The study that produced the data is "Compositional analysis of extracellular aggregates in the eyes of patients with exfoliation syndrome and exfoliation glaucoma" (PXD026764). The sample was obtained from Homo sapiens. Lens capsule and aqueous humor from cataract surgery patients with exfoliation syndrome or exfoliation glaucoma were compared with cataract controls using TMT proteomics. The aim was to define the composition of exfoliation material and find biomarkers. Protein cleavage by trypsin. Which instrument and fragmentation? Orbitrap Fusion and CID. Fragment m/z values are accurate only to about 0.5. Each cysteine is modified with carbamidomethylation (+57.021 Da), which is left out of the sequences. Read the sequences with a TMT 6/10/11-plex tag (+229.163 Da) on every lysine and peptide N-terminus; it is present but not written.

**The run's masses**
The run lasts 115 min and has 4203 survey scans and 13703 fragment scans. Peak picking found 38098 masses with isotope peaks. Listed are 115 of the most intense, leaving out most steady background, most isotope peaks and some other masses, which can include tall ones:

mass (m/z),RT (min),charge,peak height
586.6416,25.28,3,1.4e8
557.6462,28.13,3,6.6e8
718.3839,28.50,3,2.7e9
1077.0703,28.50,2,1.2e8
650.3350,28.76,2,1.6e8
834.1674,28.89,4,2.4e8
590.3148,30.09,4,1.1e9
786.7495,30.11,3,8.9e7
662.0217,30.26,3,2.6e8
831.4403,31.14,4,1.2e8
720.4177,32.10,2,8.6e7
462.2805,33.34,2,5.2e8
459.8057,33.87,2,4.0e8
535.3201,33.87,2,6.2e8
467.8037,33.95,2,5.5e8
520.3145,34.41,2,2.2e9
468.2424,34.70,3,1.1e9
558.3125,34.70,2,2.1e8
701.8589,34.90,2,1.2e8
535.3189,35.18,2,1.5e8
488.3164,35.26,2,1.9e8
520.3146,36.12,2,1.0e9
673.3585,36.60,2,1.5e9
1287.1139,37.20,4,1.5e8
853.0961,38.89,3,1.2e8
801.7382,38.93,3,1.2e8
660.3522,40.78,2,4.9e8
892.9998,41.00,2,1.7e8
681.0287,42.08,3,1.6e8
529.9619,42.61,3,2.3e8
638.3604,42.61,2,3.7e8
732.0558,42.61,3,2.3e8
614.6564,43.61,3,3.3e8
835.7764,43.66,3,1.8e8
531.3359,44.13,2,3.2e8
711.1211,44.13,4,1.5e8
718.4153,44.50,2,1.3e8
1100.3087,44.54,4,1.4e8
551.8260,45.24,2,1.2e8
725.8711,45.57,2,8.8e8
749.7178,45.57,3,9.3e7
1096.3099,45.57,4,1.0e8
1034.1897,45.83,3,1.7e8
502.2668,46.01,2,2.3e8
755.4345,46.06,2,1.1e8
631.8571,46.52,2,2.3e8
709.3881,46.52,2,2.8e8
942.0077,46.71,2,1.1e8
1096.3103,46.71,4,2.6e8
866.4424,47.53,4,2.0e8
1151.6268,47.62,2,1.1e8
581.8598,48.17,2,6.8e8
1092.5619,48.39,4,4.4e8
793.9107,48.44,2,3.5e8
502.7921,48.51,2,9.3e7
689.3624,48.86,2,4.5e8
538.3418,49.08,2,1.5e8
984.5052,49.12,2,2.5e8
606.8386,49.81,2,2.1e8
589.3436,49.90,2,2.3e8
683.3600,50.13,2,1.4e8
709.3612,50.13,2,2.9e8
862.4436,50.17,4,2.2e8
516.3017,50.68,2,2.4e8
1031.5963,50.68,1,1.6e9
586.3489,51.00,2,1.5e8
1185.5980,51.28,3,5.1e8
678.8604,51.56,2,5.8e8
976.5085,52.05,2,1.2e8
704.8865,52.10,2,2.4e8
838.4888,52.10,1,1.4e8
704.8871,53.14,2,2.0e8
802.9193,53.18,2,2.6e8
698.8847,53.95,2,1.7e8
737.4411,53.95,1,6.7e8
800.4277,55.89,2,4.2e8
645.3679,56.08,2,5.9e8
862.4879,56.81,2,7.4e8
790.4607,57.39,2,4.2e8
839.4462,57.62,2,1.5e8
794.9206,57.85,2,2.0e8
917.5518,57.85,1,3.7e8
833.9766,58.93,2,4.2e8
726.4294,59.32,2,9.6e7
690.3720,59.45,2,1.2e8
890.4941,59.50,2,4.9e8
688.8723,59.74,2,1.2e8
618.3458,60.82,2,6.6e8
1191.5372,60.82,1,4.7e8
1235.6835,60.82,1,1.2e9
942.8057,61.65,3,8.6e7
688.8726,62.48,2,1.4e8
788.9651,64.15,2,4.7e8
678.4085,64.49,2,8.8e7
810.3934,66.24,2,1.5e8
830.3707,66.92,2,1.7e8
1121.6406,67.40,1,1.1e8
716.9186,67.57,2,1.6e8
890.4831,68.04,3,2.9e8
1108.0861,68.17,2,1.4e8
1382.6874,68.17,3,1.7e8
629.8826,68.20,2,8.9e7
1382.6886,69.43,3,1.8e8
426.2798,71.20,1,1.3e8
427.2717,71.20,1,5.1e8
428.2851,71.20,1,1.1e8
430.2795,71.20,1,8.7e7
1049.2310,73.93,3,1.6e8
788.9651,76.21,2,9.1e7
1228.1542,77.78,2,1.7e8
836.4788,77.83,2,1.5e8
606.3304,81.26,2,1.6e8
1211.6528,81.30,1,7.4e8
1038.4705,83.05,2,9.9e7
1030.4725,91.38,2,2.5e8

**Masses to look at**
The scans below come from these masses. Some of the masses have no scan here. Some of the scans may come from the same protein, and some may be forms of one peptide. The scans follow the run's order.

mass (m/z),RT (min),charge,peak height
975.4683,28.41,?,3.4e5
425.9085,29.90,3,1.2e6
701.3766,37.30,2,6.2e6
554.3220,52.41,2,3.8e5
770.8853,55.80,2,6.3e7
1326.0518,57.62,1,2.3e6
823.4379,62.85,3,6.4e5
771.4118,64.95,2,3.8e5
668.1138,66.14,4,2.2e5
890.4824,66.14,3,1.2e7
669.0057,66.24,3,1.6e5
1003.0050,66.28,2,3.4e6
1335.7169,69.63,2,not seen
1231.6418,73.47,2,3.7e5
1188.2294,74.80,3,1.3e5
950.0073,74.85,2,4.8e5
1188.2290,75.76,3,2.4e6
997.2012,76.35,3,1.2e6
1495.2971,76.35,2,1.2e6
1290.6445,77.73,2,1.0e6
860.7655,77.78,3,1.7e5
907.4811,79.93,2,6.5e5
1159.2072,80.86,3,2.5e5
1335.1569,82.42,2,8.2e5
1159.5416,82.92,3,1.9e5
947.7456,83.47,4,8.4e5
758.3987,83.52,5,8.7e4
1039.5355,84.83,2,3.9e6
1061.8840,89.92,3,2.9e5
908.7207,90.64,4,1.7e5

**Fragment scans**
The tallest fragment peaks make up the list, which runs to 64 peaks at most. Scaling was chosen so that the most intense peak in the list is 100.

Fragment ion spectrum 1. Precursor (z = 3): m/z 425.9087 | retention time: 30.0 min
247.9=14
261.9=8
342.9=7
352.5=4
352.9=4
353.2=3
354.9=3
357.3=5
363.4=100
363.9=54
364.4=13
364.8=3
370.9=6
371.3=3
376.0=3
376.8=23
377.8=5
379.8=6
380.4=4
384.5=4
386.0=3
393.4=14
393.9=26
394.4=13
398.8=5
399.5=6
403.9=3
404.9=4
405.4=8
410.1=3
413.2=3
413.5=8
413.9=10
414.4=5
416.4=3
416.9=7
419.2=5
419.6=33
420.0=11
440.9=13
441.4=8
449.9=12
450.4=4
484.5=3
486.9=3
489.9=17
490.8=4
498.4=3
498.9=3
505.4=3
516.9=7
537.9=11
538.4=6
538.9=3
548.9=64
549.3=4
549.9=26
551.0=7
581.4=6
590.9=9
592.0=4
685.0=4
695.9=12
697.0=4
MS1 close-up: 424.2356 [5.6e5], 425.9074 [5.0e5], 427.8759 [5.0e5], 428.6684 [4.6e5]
Putative IDs: unidentified

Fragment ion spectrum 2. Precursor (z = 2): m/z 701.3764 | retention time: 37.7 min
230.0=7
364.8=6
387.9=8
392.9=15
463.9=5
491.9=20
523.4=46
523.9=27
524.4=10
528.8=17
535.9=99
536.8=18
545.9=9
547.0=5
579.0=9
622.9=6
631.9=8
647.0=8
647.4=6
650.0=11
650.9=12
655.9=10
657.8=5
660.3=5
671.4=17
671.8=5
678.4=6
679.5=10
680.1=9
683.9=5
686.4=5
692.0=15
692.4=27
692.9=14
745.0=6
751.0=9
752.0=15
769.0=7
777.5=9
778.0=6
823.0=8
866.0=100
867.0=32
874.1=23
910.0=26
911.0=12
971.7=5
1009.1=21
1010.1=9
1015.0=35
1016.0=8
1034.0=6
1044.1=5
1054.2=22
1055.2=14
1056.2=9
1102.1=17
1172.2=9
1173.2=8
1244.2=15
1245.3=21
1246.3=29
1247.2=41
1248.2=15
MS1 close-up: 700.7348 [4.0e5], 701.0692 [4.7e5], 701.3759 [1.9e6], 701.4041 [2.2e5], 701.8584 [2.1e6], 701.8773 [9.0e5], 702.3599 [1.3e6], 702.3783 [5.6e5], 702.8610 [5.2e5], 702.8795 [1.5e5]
Putative IDs:
* YVSATN(deam)CK - 0.95
Source protein: Lysyl oxidase homolog 1 (LOXL1, Q08397)
Peak annotations: 364.8 = a1, 392.9 = b1, 463.9 = a2, 491.9 = b2, 535.9 = y2, 536.8 = y2+i, 579.0 = b3, 650.0 = b4, 650.9 = y3, 692.0 = prec-H2O^2, 751.0 = b5, 752.0 = y4, 823.0 = y5, 866.0 = b6, 867.0 = b6+i, 910.0 = y6, 911.0 = y6+i, 1009.1 = y7 or b7-NH3

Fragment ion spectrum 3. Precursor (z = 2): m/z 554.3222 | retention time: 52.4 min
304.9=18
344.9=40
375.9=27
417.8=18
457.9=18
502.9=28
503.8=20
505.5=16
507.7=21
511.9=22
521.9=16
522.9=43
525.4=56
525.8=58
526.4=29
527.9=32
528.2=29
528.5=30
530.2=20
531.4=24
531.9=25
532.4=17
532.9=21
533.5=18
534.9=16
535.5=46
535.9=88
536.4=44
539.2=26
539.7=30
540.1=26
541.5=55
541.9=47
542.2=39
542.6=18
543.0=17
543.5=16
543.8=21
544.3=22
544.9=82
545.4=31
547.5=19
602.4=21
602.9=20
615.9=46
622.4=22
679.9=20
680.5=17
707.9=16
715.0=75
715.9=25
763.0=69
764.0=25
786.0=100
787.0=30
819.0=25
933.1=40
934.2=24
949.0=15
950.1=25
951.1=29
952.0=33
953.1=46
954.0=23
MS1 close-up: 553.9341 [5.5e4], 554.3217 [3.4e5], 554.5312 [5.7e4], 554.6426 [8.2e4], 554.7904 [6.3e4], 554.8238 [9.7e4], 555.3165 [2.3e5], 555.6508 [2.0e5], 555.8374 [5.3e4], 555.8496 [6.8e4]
Putative IDs:
* N(deam)GTLVAFR - 0.98
Source protein: Proteoglycan 4 (PRG4, Q92954)
Peak annotations: 344.9 = b1, 375.9 = y3-NH3, 502.9 = b3, 544.9 = prec-H2O^2, 615.9 = b4, 715.0 = b5, 715.9 = b5+i, 763.0 = y7, 764.0 = y7+i, 786.0 = b6, 787.0 = b6+i, 933.1 = b7, 934.2 = b7+i

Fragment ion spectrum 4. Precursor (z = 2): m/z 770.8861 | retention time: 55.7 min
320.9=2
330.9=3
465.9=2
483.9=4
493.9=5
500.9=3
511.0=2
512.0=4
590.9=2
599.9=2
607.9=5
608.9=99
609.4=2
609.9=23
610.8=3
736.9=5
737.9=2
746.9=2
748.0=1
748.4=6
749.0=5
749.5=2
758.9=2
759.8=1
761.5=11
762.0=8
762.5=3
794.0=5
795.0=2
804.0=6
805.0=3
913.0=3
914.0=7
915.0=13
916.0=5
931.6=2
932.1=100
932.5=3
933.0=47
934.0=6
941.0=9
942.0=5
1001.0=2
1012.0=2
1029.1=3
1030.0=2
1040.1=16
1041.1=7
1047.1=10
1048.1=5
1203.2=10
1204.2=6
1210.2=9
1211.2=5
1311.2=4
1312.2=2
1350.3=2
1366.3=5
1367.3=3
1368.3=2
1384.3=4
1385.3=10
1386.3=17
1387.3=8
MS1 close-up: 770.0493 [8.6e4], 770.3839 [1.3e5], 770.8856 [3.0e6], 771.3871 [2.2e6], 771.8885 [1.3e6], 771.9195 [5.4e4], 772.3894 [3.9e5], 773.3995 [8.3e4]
Putative IDs:
* TYDQGFVYYR - 0.99
Source protein: Lysyl oxidase homolog 1 (LOXL1, Q08397)
Peak annotations: 330.9 = b1, 465.9 = a2, 483.9 = y3-NH3, 493.9 = b2, 500.9 = y3, 590.9 = b3-H2O, 599.9 = y4, 608.9 = b3, 736.9 = b4, 737.9 = b4+i, 761.5 = prec-H2O^2, 794.0 = b5, 795.0 = b5+i, 804.0 = y6, 805.0 = y6+i, 915.0 = y7-NH3, 916.0 = y7-NH3+i, 932.1 = y7, 941.0 = b6, 942.0 = b6+i, 1029.1 = y8-H2O, 1040.1 = b7, 1041.1 = b7+i, 1047.1 = y8, 1048.1 = y8+i, 1203.2 = b8, 1204.2 = b8+i, 1210.2 = y9, 1211.2 = y9+i, 1366.3 = b9, 1367.3 = b9+i

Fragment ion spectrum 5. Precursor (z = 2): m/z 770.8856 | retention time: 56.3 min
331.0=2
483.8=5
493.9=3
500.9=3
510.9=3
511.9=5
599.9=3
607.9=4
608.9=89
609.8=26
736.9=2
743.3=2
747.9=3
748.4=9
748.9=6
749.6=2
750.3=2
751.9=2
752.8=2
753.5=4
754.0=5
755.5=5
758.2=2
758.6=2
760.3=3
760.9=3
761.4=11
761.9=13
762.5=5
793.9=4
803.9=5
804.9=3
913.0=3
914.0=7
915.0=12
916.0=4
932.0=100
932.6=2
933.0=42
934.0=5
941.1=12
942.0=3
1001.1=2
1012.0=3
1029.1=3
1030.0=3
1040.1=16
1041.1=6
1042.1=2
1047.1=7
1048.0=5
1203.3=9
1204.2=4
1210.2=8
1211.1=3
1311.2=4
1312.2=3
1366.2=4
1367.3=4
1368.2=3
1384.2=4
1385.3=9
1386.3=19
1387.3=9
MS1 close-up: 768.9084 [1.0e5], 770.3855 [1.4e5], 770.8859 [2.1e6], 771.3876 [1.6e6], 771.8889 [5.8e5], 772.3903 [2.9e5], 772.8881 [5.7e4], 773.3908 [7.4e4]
The same precursor as scan 4. Recurring here: scan 4's b8, b9, y3, y4, y6, y7, y8 and y9.
Putative IDs:
* TYDQGFVYYR - 0.99
Source protein: Lysyl oxidase homolog 1 (LOXL1, Q08397)
Peak annotations: 331.0 = b1, 483.8 = y3-NH3, 493.9 = b2, 500.9 = y3, 599.9 = y4, 608.9 = b3, 609.8 = b3+i, 736.9 = b4, 761.4 = prec-H2O^2, 803.9 = y6, 915.0 = y7-NH3, 916.0 = y7-NH3+i, 932.0 = y7, 941.1 = b6, 942.0 = b6+i, 1029.1 = y8-H2O, 1040.1 = b7, 1041.1 = b7+i, 1047.1 = y8, 1048.0 = y8+i, 1203.3 = b8, 1204.2 = b8+i, 1210.2 = y9, 1211.1 = y9+i, 1366.2 = b9, 1367.3 = b9+i

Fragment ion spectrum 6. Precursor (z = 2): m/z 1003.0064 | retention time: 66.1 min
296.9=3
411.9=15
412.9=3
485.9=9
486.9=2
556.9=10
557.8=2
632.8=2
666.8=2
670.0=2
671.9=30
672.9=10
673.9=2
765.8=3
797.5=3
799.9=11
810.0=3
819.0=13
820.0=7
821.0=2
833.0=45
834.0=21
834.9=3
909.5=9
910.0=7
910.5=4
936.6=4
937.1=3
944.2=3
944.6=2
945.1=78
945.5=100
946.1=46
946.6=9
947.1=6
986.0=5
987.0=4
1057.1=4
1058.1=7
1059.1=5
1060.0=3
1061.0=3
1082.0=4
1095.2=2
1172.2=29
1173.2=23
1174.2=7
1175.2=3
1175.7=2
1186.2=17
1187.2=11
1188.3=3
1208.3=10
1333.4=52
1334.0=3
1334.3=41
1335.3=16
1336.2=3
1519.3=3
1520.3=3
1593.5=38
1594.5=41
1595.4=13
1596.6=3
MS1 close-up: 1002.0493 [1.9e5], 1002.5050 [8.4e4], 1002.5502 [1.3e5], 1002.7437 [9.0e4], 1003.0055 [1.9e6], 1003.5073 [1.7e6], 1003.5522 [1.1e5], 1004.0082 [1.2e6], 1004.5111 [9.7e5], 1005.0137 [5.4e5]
Putative IDs:
* QQPSYPQQFPYPQAP - 0.98
Source protein: Lysyl oxidase homolog 1 (LOXL1, Q08397)
Peak annotations: 296.9 = y3-H2O, 411.9 = y4, 412.9 = y4+i, 485.9 = b2, 486.9 = b2+i, 556.9 = y5-H2O, 557.8 = y5-H2O+i, 670.0 = b4, 671.9 = y6, 672.9 = y6+i, 819.0 = y7, 820.0 = y7+i, 833.0 = b5, 834.0 = b5+i, 1172.2 = y10, 1173.2 = y10+i, 1186.2 = b8, 1187.2 = b8+i, 1333.4 = b9, 1335.3 = y11, 1336.2 = y11+i, 1519.3 = y13, 1520.3 = y13+i, 1593.5 = b11, 1594.5 = b11+i

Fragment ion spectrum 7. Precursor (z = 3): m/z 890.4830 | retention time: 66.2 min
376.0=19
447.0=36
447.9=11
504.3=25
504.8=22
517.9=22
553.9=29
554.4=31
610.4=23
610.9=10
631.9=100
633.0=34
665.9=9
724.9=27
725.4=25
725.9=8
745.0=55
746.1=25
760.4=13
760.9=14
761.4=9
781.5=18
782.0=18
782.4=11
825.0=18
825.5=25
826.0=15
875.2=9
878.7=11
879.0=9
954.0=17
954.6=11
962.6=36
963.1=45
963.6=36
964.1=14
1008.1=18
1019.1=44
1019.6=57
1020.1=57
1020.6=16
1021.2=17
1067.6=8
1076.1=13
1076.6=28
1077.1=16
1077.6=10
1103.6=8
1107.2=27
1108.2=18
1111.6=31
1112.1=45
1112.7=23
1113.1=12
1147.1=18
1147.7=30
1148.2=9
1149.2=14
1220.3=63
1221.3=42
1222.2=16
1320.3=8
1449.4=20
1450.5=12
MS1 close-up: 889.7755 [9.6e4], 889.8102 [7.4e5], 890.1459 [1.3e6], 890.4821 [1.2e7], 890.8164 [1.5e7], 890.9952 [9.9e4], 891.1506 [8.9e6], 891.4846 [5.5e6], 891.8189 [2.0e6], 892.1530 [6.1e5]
Putative IDs:
* LGEHNIDVLEGNEQFINAAK - 0.99
Source protein: Trypsin (P00761, Sus scrofa), a common contaminant
Peak annotations: 376.0 = y1, 447.0 = y2, 447.9 = y2+i, 504.3 = b7^2, 517.9 = y3, 554.4 = b8^2, 610.4 = b9^2, 631.9 = y4, 633.0 = y4+i, 665.9 = b4, 724.9 = y11^2, 745.0 = y5, 746.1 = y5+i, 760.9 = b12^2, 782.0 = y12^2, 825.5 = b13^2, 875.2 = b6-H2O or y6-NH3, 963.1 = b15^2, 1008.1 = b7, 1019.6 = b16^2, 1020.1 = y7, 1076.6 = b17^2, 1107.2 = b8, 1108.2 = b8+i, 1112.1 = b18^2, 1147.7 = b19^2, 1149.2 = y8, 1220.3 = b9, 1221.3 = b9+i, 1320.3 = y10, 1449.4 = y11, 1450.5 = y11+i

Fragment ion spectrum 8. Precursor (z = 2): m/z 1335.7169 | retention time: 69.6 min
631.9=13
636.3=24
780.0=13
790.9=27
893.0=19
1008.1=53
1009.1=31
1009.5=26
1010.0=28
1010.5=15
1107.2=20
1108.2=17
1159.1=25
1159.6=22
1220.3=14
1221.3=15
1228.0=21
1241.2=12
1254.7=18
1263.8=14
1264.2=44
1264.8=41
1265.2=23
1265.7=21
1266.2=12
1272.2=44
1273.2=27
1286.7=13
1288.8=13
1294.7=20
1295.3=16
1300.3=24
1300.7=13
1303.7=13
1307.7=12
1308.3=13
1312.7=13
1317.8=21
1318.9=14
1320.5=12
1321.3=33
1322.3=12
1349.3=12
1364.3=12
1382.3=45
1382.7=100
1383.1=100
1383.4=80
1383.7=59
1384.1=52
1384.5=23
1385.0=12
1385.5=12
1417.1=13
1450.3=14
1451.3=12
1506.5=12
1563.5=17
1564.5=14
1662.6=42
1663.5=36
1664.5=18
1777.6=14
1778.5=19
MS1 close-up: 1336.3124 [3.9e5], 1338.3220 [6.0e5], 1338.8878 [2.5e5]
Putative IDs:
* LGEHNIDVLEGNEQ(deam)FINAAK - 0.20
* LGEHNIDVLEGNEQFINAAK isolated at M+1 - 0.15
* none of these - 0.65
Source protein: Trypsin (P00761, Sus scrofa), a common contaminant, if the peptide is right
Peak annotations, assuming the first: 631.9 = y4, 780.0 = b5, 893.0 = b6, 1008.1 = b7, 1009.1 = b7+i, 1107.2 = b8, 1108.2 = b8+i, 1220.3 = b9, 1264.2 = y9, 1321.3 = y10, 1322.3 = y10+i, 1349.3 = b10, 1450.3 = y11, 1451.3 = y11+i, 1563.5 = y12, 1564.5 = y12+i, 1662.6 = y13, 1663.5 = y13+i, 1777.6 = y14, 1778.5 = b14

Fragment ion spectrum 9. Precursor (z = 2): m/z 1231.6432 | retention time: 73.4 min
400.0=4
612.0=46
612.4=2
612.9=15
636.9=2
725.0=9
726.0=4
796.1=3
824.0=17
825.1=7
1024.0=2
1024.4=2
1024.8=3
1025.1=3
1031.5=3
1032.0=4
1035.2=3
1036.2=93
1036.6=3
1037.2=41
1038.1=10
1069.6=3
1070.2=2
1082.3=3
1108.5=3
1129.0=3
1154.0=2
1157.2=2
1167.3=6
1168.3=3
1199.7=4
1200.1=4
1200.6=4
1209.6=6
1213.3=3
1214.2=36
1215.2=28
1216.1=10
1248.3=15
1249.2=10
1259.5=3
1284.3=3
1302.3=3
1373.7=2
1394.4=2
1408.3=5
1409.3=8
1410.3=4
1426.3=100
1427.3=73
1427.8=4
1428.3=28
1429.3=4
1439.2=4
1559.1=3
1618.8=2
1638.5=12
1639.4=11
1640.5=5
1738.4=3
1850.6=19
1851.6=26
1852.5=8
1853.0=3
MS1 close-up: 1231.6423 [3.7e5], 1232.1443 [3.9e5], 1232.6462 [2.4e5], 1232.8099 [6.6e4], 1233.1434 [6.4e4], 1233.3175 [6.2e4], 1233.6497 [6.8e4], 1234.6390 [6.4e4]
Putative IDs: no peptide assigned

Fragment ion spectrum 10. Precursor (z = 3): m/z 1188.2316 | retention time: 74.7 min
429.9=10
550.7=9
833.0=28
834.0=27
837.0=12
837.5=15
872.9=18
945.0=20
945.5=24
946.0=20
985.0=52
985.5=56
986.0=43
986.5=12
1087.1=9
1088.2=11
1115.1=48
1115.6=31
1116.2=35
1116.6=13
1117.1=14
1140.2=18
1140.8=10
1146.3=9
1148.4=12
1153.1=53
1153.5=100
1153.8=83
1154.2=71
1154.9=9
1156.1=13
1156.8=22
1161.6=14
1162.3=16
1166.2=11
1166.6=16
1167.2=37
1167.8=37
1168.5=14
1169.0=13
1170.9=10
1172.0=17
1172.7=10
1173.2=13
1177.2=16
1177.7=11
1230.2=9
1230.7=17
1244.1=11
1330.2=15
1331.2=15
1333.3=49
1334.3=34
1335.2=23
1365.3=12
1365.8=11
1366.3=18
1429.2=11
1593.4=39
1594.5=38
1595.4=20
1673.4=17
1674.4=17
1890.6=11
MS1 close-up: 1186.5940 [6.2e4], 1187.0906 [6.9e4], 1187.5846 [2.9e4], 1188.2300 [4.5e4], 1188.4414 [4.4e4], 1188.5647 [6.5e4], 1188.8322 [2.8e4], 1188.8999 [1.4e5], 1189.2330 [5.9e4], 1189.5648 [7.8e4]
Compared with scan 6, the neutral mass is about 1557.67 Da heavier. Shared peaks include that scan's b5, b9 and b11.
Putative IDs:
* QQPSYPQQFPYPQAPFVSQYEN(deam)YDPASR - 0.55
* QQPSYPQQFPYPQAPFVSQ(deam)YENYDPASR - 0.20
* none of these - 0.25
Source protein: Lysyl oxidase homolog 1 (LOXL1, Q08397), if the peptide is right
Peak annotations, assuming the first: 429.9 = y4, 833.0 = b5, 837.5 = y14^2, 872.9 = y15^2, 945.5 = b14^2, 985.5 = y17^2, 1115.1 = y9, 1115.6 = y19^2, 1330.2 = y11, 1333.3 = b9, 1334.3 = b9+i, 1365.3 = y23^2, 1429.2 = y12, 1593.4 = b11, 1594.5 = b11+i, 1673.4 = y14, 1674.4 = y14+i

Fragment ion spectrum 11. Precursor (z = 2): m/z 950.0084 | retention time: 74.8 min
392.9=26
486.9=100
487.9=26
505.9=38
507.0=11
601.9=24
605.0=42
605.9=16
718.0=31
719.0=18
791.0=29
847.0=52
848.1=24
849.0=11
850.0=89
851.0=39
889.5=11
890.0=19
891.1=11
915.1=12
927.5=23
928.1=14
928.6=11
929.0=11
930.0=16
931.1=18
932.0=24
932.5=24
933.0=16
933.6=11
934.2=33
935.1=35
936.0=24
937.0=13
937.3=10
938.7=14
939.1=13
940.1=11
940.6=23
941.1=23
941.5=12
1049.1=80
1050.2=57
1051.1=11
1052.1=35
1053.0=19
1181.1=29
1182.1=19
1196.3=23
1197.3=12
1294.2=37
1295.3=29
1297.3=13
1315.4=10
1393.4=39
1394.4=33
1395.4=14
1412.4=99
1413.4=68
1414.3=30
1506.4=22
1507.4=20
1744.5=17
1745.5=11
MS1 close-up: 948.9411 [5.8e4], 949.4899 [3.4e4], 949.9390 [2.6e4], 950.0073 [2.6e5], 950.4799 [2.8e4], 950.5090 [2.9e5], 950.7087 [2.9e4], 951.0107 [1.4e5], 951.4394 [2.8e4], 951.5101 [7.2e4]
Putative IDs:
* YIVLESDFTN(deam)NVVR - 0.95
Source protein: Lysyl oxidase homolog 1 (LOXL1, Q08397)
Peak annotations: 392.9 = b1, 486.9 = y4, 505.9 = b2, 507.0 = b2+i, 601.9 = y5, 605.0 = b3, 605.9 = b3+i, 718.0 = b4, 719.0 = b4+i, 847.0 = b5, 848.1 = b5+i, 850.0 = y7, 851.0 = y7+i, 934.2 = b6, 940.6 = prec-H2O^2, 1049.1 = b7, 1050.2 = b7+i, 1052.1 = y9, 1053.0 = y9+i, 1181.1 = y10, 1182.1 = y10+i, 1196.3 = b8, 1197.3 = b8+i, 1294.2 = y11, 1295.3 = y11+i, 1297.3 = b9, 1393.4 = y12, 1394.4 = y12+i, 1412.4 = b10, 1413.4 = b10+i, 1506.4 = y13, 1507.4 = y13+i

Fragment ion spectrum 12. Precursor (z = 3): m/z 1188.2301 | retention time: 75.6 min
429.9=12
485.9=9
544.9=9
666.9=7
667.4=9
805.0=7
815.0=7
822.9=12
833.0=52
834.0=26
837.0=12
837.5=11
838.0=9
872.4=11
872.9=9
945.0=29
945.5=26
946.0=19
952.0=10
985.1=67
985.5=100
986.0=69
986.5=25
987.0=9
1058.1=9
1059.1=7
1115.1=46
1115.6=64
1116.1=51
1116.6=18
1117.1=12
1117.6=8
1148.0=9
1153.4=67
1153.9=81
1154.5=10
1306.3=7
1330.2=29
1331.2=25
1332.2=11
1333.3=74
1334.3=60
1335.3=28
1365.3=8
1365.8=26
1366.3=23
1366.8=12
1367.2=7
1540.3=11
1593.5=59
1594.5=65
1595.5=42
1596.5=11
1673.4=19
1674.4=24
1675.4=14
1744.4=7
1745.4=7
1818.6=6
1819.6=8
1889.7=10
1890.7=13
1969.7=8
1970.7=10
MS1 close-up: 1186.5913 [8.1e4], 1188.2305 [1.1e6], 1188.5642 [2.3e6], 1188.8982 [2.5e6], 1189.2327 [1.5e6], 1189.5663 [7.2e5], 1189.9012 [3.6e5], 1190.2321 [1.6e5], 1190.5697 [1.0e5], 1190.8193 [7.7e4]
Compared with scan 6, this peptide measures about 1557.67 Da heavier. The peaks in common include scan 6's b2, b5, b9 and b11. Shifted by that mass: that scan's y4 to 1969.7 (y17 here).
Putative IDs:
* QQPSYPQQFPYPQAPFVSQYEN(deam)YDPASR - 0.65
* QQPSYPQQFPYPQAPFVSQ(deam)YENYDPASR - 0.15
* none of these - 0.20
Source protein: Lysyl oxidase homolog 1 (LOXL1, Q08397), if the peptide is right
Peak annotations, assuming the first: 429.9 = y4, 485.9 = b2, 544.9 = y5, 666.9 = b9^2, 805.0 = y7-H2O, 815.0 = b5-H2O, 822.9 = y7, 833.0 = b5, 834.0 = b5+i, 837.0 = y14^2, 872.4 = y15^2, 945.0 = b14^2, 952.0 = y8, 985.5 = y17^2, 1115.1 = y9, 1115.6 = y19^2, 1306.3 = b20^2, 1330.2 = y11, 1331.2 = y11+i, 1333.3 = b9, 1334.3 = b9+i, 1365.8 = y23^2, 1593.5 = b11, 1673.4 = y14, 1674.4 = y14+i, 1744.4 = y15, 1745.4 = y15+i, 1818.6 = b13, 1819.6 = b13+i, 1889.7 = b14, 1890.7 = b14+i, 1969.7 = y17, 1970.7 = y17+i

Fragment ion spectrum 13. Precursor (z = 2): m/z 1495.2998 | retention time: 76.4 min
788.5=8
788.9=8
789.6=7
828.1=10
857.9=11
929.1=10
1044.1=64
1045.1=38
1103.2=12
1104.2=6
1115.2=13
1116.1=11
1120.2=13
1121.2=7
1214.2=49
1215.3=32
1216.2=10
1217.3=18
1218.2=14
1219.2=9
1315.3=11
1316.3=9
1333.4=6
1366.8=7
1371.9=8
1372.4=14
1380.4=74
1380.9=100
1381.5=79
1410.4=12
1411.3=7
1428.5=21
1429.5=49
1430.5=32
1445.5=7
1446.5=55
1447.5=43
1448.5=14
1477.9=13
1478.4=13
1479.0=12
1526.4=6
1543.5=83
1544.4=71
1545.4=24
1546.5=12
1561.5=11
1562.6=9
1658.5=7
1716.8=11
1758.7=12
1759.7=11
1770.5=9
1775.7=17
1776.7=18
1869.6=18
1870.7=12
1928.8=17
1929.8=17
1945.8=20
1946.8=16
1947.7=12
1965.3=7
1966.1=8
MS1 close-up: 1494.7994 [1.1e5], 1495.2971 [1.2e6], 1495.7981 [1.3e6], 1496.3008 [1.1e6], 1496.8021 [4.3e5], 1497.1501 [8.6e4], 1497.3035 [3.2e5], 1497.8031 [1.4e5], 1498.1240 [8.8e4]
Putative IDs:
* AISNNEADAVTLDGGLVYEAGLKPN - 0.99
Source protein: Serotransferrin (TF, Q29443, Bos taurus), a common contaminant
Peak annotations: 828.1 = y6, 929.1 = b7, 1044.1 = b8, 1045.1 = b8+i, 1103.2 = y8-NH3, 1104.2 = y8-NH3+i, 1115.2 = b9, 1116.1 = b9+i, 1120.2 = y8, 1121.2 = y8+i, 1214.2 = b10, 1215.3 = b10+i, 1315.3 = b11, 1316.3 = b11+i, 1380.9 = b23^2, 1410.4 = b12-H2O, 1428.5 = b12, 1429.5 = y12-NH3 or b24^2, 1446.5 = y12, 1447.5 = y12+i, 1526.4 = b13-NH3, 1543.5 = b13, 1544.4 = b13+i, 1561.5 = y13, 1562.6 = y13+i, 1758.7 = y15-NH3, 1759.7 = y15-NH3+i, 1770.5 = b16, 1775.7 = y15, 1776.7 = y15+i, 1869.6 = b17, 1870.7 = b17+i, 1928.8 = y17-NH3, 1929.8 = y17-NH3+i, 1945.8 = y17, 1946.8 = y17+i

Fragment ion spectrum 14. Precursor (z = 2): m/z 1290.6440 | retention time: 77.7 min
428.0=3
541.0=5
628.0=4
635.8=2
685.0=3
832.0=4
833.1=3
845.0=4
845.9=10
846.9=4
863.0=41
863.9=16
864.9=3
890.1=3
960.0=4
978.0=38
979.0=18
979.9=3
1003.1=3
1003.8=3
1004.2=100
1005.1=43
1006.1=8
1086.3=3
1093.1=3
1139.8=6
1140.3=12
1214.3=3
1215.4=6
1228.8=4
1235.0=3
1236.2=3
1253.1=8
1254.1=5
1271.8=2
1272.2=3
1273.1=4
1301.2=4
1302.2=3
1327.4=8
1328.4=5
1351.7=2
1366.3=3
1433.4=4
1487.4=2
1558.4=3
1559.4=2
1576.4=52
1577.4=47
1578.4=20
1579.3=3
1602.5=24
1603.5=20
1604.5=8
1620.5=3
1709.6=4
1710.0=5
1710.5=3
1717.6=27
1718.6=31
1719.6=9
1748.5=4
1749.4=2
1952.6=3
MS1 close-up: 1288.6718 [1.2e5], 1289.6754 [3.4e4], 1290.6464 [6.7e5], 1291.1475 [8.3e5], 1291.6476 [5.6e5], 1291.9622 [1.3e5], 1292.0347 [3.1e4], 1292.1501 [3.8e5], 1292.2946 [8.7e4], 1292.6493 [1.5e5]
Putative IDs:
* VVISGFGDPLICDN(deam)QVSTGDTR - 0.85
* VVISGFGDPLICDNQ(deam)VSTGDTR - 0.10
Source protein: Agrin (AGRN, O00468)
Peak annotations, assuming the first: 428.0 = b2, 541.0 = b3, 628.0 = b4, 685.0 = b5, 845.0 = y8-H2O, 845.9 = y15^2 or y8-NH3, 863.0 = y8, 863.9 = y8+i, 978.0 = y9, 979.0 = y9+i, 1004.2 = b8, 1005.1 = b8+i, 1093.1 = y10, 1214.3 = b10, 1236.2 = y11-NH3, 1253.1 = y11, 1254.1 = y11+i, 1327.4 = b11, 1328.4 = b11+i, 1366.3 = y12, 1487.4 = b12, 1558.4 = y14-H2O, 1576.4 = y14, 1577.4 = y14+i, 1602.5 = b13, 1603.5 = b13+i, 1717.6 = b14, 1718.6 = b14+i, 1748.5 = y16, 1749.4 = y16+i, 1952.6 = y18

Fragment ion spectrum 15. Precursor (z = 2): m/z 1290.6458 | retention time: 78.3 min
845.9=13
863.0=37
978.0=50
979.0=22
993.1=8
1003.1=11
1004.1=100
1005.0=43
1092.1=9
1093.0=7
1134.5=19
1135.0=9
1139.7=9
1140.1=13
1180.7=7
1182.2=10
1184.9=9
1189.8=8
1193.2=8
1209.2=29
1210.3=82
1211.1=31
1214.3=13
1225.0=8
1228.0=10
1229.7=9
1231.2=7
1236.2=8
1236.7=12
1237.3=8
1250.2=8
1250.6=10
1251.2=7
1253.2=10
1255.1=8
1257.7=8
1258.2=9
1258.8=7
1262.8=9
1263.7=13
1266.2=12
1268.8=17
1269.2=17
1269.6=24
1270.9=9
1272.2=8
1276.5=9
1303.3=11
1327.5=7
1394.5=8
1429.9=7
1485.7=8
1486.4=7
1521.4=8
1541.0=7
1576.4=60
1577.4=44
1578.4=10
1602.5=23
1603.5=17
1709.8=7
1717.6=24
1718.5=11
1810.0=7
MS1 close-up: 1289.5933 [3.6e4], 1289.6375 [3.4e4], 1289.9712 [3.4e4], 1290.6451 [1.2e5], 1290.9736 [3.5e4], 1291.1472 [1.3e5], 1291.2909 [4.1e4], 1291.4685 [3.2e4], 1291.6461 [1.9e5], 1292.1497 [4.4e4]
Putative IDs:
* VVISGFGDPLICDN(deam)QVSTGDTR - 0.40
* none of these - 0.60
Source protein: Agrin (AGRN, O00468), if the peptide is right
Peak annotations: 845.9 = y15^2 or y8-NH3, 863.0 = y8, 978.0 = y9, 979.0 = y9+i, 1004.1 = b8, 1005.0 = b8+i, 1214.3 = b10, 1236.2 = y11-NH3, 1253.2 = y11, 1327.5 = b11, 1576.4 = y14, 1577.4 = y14+i, 1602.5 = b13, 1603.5 = b13+i, 1717.6 = b14, 1718.5 = b14+i

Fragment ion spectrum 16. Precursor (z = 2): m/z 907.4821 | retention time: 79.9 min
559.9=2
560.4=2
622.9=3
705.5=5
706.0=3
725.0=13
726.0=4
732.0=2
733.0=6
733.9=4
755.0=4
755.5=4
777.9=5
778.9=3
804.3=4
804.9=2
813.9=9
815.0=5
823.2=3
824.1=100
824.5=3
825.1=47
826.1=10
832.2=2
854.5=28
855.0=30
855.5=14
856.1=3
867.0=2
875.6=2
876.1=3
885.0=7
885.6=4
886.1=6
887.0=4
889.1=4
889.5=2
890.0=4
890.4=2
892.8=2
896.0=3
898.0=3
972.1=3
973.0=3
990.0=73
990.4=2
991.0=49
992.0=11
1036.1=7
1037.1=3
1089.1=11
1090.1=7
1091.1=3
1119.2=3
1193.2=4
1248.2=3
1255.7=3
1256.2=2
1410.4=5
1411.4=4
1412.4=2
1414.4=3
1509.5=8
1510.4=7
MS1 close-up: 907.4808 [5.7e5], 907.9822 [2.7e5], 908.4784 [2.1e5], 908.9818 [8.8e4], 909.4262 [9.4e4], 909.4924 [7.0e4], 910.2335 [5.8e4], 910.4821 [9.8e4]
Putative IDs:
* GLPDLVPDPNYVQAS - 0.35
* none of these - 0.65
Source protein: Lysyl oxidase homolog 1 (LOXL1, Q08397), if the peptide is right
Peak annotations: 725.0 = b5, 726.0 = b5+i, 777.9 = y7, 778.9 = y7+i, 824.1 = b6, 876.1 = y8-NH3, 972.1 = y9-H2O, 973.0 = y9-NH3, 990.0 = y9, 1036.1 = b8, 1037.1 = b8+i, 1089.1 = y10, 1090.1 = y10+i, 1410.4 = b11, 1411.4 = b11+i, 1414.4 = y13

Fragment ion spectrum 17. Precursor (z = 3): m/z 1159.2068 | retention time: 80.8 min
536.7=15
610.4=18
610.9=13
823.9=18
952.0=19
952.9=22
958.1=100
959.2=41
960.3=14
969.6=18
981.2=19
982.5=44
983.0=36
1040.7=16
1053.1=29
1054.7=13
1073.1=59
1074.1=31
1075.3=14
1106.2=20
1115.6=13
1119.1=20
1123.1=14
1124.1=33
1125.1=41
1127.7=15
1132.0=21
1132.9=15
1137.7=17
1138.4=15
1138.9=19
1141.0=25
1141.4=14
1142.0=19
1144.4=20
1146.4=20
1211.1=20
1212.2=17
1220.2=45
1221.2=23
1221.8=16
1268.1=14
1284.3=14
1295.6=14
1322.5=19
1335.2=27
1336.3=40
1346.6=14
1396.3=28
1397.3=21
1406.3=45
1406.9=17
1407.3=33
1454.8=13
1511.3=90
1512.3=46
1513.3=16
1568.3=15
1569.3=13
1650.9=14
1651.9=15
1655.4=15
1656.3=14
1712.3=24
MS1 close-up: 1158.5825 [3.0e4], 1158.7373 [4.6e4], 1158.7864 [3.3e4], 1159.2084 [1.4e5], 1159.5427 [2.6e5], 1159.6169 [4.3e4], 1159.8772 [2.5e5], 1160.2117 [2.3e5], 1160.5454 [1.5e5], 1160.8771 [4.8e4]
Putative IDs:
* EGTFCQTASGQDGSGPFLADFN(deam)GFSHLELR - 0.85
* none of these - 0.15
Source protein: Agrin (AGRN, O00468)
Peak annotations: 610.4 = y10^2, 823.9 = b5, 952.0 = b6, 958.1 = y8, 959.2 = y8+i, 969.6 = b17-H2O^2, 982.5 = y18^2, 1040.7 = y19^2, 1053.1 = b7, 1073.1 = y9, 1074.1 = y9+i, 1106.2 = b8-H2O, 1124.1 = b8, 1211.1 = b9, 1212.2 = b9+i, 1220.2 = y10, 1221.2 = y10+i, 1268.1 = b10, 1335.2 = y11, 1396.3 = b11, 1397.3 = b11+i, 1406.3 = y12, 1511.3 = b12, 1512.3 = b12+i, 1568.3 = b13, 1569.3 = b13+i, 1650.9 = b29^2, 1655.4 = b14, 1656.3 = b14+i, 1712.3 = b15

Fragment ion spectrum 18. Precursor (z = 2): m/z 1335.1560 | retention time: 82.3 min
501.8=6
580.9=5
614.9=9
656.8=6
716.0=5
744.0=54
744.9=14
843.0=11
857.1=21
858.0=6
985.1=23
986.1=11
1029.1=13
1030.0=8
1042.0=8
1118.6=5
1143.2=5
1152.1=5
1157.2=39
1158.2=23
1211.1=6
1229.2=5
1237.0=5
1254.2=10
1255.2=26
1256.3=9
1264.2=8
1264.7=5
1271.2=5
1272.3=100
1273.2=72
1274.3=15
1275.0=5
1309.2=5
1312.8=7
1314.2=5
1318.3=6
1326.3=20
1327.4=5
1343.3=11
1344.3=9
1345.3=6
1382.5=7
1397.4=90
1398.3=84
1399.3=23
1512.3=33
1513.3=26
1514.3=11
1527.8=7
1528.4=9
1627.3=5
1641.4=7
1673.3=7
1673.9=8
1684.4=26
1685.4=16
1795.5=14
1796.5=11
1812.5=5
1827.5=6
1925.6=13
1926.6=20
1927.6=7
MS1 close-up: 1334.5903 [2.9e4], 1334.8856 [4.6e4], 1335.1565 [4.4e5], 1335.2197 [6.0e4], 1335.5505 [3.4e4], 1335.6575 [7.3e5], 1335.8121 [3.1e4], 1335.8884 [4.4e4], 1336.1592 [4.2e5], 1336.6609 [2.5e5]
Putative IDs:
* GNTIEIQGDDAPSLWVYGFSDR - 0.99
Source protein: Beta-crystallin B1 (CRYBB1, P53674)
Peak annotations: 501.8 = b3, 580.9 = y5, 614.9 = b4, 716.0 = a5, 744.0 = y6, 744.9 = y6+i, 843.0 = y7, 857.1 = b6, 858.0 = b6+i, 985.1 = b7, 986.1 = b7+i, 1029.1 = y8, 1030.0 = y8+i, 1157.2 = b9, 1158.2 = b9+i, 1229.2 = y10, 1254.2 = b10-H2O, 1255.2 = b10-NH3, 1256.3 = b10-NH3+i, 1272.3 = b10, 1273.2 = b10+i, 1309.2 = y11-NH3, 1343.3 = b11, 1344.3 = b11+i, 1397.4 = y12, 1398.3 = y12+i, 1512.3 = y13, 1513.3 = y13+i, 1627.3 = y14, 1684.4 = y15, 1685.4 = y15+i, 1795.5 = y16-NH3, 1796.5 = y16-NH3+i, 1812.5 = y16, 1925.6 = y17

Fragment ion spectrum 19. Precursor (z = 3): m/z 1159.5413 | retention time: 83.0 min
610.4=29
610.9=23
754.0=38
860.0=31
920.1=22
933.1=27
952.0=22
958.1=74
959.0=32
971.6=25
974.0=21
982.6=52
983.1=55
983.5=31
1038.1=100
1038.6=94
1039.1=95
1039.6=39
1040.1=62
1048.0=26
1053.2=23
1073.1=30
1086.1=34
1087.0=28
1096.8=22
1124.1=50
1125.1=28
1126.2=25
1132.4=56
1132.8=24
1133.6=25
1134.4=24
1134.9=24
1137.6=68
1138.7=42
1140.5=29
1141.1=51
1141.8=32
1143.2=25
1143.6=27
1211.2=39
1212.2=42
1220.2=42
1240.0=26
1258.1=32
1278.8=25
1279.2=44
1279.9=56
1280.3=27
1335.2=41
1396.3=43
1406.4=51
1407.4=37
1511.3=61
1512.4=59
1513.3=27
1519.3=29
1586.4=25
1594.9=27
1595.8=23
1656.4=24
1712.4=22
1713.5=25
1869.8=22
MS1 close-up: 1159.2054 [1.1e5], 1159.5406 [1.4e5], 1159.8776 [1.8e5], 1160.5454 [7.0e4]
Putative IDs:
* EGTFCQTASGQDGSGPFLADFN(deam)GFSHLELR isolated at M+1 - 0.85
* none of these - 0.15
Source protein: Agrin (AGRN, O00468)
Peak annotations: 610.4 = y10^2, 754.0 = y6, 952.0 = b6, 958.1 = y8, 959.0 = y8+i, 983.1 = y18^2, 1053.2 = b7, 1073.1 = y9, 1124.1 = b8, 1125.1 = b8+i, 1132.8 = y21^2, 1211.2 = b9, 1212.2 = y23^2, 1220.2 = y10, 1278.8 = b23-H2O^2, 1335.2 = y11, 1396.3 = b11, 1406.4 = y12 or y26^2, 1511.3 = b12, 1512.4 = b12+i, 1594.9 = b28^2, 1712.4 = b15, 1713.5 = b15+i

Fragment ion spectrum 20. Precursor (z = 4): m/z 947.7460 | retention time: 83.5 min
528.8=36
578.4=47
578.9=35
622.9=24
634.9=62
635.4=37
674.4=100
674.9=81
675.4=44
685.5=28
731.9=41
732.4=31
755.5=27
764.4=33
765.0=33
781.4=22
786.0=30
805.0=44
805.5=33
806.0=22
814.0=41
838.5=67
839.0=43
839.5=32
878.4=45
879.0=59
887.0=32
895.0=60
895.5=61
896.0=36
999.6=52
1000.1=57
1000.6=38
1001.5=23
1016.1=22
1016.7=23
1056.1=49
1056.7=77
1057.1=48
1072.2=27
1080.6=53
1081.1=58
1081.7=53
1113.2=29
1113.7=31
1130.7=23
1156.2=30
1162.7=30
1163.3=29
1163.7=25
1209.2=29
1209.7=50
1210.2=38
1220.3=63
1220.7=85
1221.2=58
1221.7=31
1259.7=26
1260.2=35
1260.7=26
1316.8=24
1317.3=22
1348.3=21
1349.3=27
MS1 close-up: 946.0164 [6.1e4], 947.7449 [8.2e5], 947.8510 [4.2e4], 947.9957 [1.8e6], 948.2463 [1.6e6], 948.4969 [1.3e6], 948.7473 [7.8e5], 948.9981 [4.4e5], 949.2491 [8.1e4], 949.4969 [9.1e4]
Putative IDs:
* REEEANVVLTGTVEEILNVDPVQHTYSCK - 0.99
Source protein: Agrin (AGRN, O00468)
Peak annotations: 578.9 = b8^2, 635.4 = b9^2 or y14^3, 755.5 = b4-H2O, 765.0 = b12^2, 879.0 = b14^2, 1000.1 = b16^2, 1016.7 = y15^2, 1056.7 = b17^2, 1072.2 = y16-H2O^2, 1081.1 = y16^2, 1113.7 = b18^2, 1130.7 = y17^2, 1163.3 = b19^2, 1209.7 = y19^2, 1220.7 = b20^2, 1260.2 = y20^2, 1316.8 = y21^2

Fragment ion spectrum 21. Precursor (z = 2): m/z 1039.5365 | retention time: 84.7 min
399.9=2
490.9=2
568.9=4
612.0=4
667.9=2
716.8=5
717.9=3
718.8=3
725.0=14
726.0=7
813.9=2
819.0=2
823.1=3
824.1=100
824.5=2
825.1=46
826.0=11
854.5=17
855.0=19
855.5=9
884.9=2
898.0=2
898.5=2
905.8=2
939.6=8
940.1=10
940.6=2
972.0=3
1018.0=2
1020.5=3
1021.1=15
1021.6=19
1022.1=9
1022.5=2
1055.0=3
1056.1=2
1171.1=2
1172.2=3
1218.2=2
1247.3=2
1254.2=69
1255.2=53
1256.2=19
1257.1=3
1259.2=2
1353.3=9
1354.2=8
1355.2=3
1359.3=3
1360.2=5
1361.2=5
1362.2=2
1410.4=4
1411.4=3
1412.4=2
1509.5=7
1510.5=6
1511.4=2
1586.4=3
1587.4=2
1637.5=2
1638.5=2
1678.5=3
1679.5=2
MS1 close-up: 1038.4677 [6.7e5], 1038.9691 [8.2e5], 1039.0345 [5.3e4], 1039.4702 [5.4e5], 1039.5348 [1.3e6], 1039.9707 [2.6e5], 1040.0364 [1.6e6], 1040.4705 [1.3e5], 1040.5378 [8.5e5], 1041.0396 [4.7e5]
Putative IDs:
* GLPDLVPDPNYVQASTY - 0.95
Source protein: Lysyl oxidase homolog 1 (LOXL1, Q08397)
Peak annotations: 399.9 = b2, 568.9 = y5, 612.0 = b4, 725.0 = b5, 726.0 = b5+i, 824.1 = b6, 1247.3 = b10, 1254.2 = y11, 1255.2 = y11+i, 1353.3 = y12, 1354.2 = y12+i, 1410.4 = b11, 1411.4 = b11+i, 1509.5 = b12, 1510.5 = b12+i, 1637.5 = b13, 1638.5 = b13+i, 1678.5 = y15, 1679.5 = y15+i

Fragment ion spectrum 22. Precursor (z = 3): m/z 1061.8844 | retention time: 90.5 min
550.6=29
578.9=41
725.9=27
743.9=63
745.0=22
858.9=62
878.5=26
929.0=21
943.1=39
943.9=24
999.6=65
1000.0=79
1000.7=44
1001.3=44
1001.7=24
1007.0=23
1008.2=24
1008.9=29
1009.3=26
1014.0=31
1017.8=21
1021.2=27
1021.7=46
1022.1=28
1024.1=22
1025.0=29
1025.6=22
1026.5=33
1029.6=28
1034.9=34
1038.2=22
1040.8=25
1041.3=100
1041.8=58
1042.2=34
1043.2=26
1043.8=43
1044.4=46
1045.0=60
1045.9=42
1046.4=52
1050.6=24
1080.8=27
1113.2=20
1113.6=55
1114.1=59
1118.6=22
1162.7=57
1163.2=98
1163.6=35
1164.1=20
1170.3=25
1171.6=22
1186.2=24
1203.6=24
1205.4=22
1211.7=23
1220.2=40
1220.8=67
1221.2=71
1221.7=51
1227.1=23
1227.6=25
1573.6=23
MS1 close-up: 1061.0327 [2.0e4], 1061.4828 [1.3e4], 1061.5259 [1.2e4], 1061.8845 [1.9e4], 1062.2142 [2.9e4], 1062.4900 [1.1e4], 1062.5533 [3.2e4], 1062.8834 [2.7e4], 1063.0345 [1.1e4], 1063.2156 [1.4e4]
Putative IDs:
* REEEANVVLTGTVEEILNVDPVQHTY - 0.35
* none of these - 0.65
Source protein: Agrin (AGRN, O00468), if the peptide is right
Peak annotations: 578.9 = b8^2, 1000.0 = b16^2, 1029.6 = a7, 1113.6 = y20^2 or b18^2, 1163.2 = b19^2, 1211.7 = b20-H2O^2, 1220.8 = b20^2

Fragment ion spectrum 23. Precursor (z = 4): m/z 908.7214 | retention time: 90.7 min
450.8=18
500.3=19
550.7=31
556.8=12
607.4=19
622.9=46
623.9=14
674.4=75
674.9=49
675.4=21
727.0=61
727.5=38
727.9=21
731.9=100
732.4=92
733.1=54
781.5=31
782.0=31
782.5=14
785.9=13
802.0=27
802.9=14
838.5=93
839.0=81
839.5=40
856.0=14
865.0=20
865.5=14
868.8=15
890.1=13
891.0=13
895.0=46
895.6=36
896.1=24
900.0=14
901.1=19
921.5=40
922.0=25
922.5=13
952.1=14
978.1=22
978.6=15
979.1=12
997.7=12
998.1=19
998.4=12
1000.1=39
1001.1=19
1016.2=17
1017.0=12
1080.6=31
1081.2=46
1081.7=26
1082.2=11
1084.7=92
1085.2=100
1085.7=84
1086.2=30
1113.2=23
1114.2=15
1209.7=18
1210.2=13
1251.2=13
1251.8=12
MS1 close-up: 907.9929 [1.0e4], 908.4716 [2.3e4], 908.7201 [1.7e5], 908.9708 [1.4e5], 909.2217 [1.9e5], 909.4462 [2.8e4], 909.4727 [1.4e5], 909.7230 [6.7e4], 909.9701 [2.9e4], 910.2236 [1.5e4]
Against scan 20, this peptide measures about 156.10 Da lighter. Shared peaks include scan 20's y15^2, y16^2 and y19^2. Moved by the same mass, divided by the ion's charge: scan 20's b19^2 to 1085.2 (b18^2 here).
Putative IDs:
* EEEANVVLTGTVEEILNVDPVQHTYSCK - 0.99
Source protein: Agrin (AGRN, O00468)
Peak annotations: 622.9 = y3, 623.9 = y3+i, 785.9 = y4, 802.0 = b5, 802.9 = b5+i, 865.0 = b14^2, 901.1 = b6, 921.5 = b15^2, 952.1 = y14^2, 978.1 = b16^2, 1000.1 = b7, 1001.1 = b7+i, 1016.2 = y15^2, 1081.2 = y16^2, 1085.2 = b18^2, 1113.2 = b8, 1114.2 = b8+i, 1209.7 = y19^2, 1251.2 = y8

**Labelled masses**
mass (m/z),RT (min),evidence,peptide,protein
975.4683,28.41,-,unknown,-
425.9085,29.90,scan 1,unknown,-
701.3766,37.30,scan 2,YVSATN(deam)CK,LOXL1
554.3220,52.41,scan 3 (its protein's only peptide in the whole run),N(deam)GTLVAFR,PRG4 (rests on one peptide)
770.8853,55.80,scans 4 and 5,TYDQGFVYYR,LOXL1
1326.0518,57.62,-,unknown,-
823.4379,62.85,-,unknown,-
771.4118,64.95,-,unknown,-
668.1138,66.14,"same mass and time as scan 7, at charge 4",LGEHNIDVLEGNEQFINAAK,"Trypsin (P00761) of Sus scrofa, a contaminant"
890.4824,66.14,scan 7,LGEHNIDVLEGNEQFINAAK,"Trypsin (P00761) of Sus scrofa, a contaminant"
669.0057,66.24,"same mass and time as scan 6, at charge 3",QQPSYPQQFPYPQAP,LOXL1
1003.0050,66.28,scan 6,QQPSYPQQFPYPQAP,LOXL1
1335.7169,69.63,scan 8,LGEHNIDVLEGNEQ(deam)FINAAK (only a guess),"Trypsin (P00761) of Sus scrofa, a contaminant, if the peptide is right"
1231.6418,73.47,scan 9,unknown,-
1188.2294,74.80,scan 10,QQPSYPQQFPYPQAPFVSQYEN(deam)YDPASR (uncertain),"LOXL1, if the peptide is right"
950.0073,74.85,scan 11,YIVLESDFTN(deam)NVVR,LOXL1
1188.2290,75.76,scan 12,QQPSYPQQFPYPQAPFVSQYEN(deam)YDPASR (uncertain),"LOXL1, if the peptide is right"
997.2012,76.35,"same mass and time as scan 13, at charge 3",AISNNEADAVTLDGGLVYEAGLKPN,"TF of Bos taurus, a contaminant"
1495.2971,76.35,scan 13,AISNNEADAVTLDGGLVYEAGLKPN,"TF of Bos taurus, a contaminant"
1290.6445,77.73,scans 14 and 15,VVISGFGDPLICDN(deam)QVSTGDTR (site uncertain),AGRN
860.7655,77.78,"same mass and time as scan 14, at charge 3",VVISGFGDPLICDN(deam)QVSTGDTR (site uncertain),AGRN
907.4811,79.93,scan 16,GLPDLVPDPNYVQAS (only a guess),"LOXL1, if the peptide is right"
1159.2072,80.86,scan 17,EGTFCQTASGQDGSGPFLADFN(deam)GFSHLELR,AGRN
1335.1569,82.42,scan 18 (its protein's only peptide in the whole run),GNTIEIQGDDAPSLWVYGFSDR,CRYBB1 (rests on one peptide)
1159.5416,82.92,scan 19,EGTFCQTASGQDGSGPFLADFN(deam)GFSHLELR isolated at M+1,AGRN
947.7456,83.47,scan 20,REEEANVVLTGTVEEILNVDPVQHTYSCK,AGRN
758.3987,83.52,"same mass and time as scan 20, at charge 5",REEEANVVLTGTVEEILNVDPVQHTYSCK,AGRN
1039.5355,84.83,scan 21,GLPDLVPDPNYVQASTY,LOXL1
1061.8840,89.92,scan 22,REEEANVVLTGTVEEILNVDPVQHTY (only a guess),"AGRN, if the peptide is right"
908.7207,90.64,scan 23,EEEANVVLTGTVEEILNVDPVQHTYSCK,AGRN

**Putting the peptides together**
- Scans 2, 4, 5, 6, 11 and 21: 5 peptides of Lysyl oxidase homolog 1 (LOXL1, Q08397). These scans cover residues 169-183, 197-206, 368-384, 541-554 and 563-570 of its 574 residues. Scans 10, 12 and 16 may belong here too.
- Scans 14, 17, 19, 20 and 23: 4 peptides of Agrin (AGRN, O00468). These scans cover residues 39-67, 92-113 and 1620-1649 of its 2068 residues. Scans 15 and 22 may belong here too.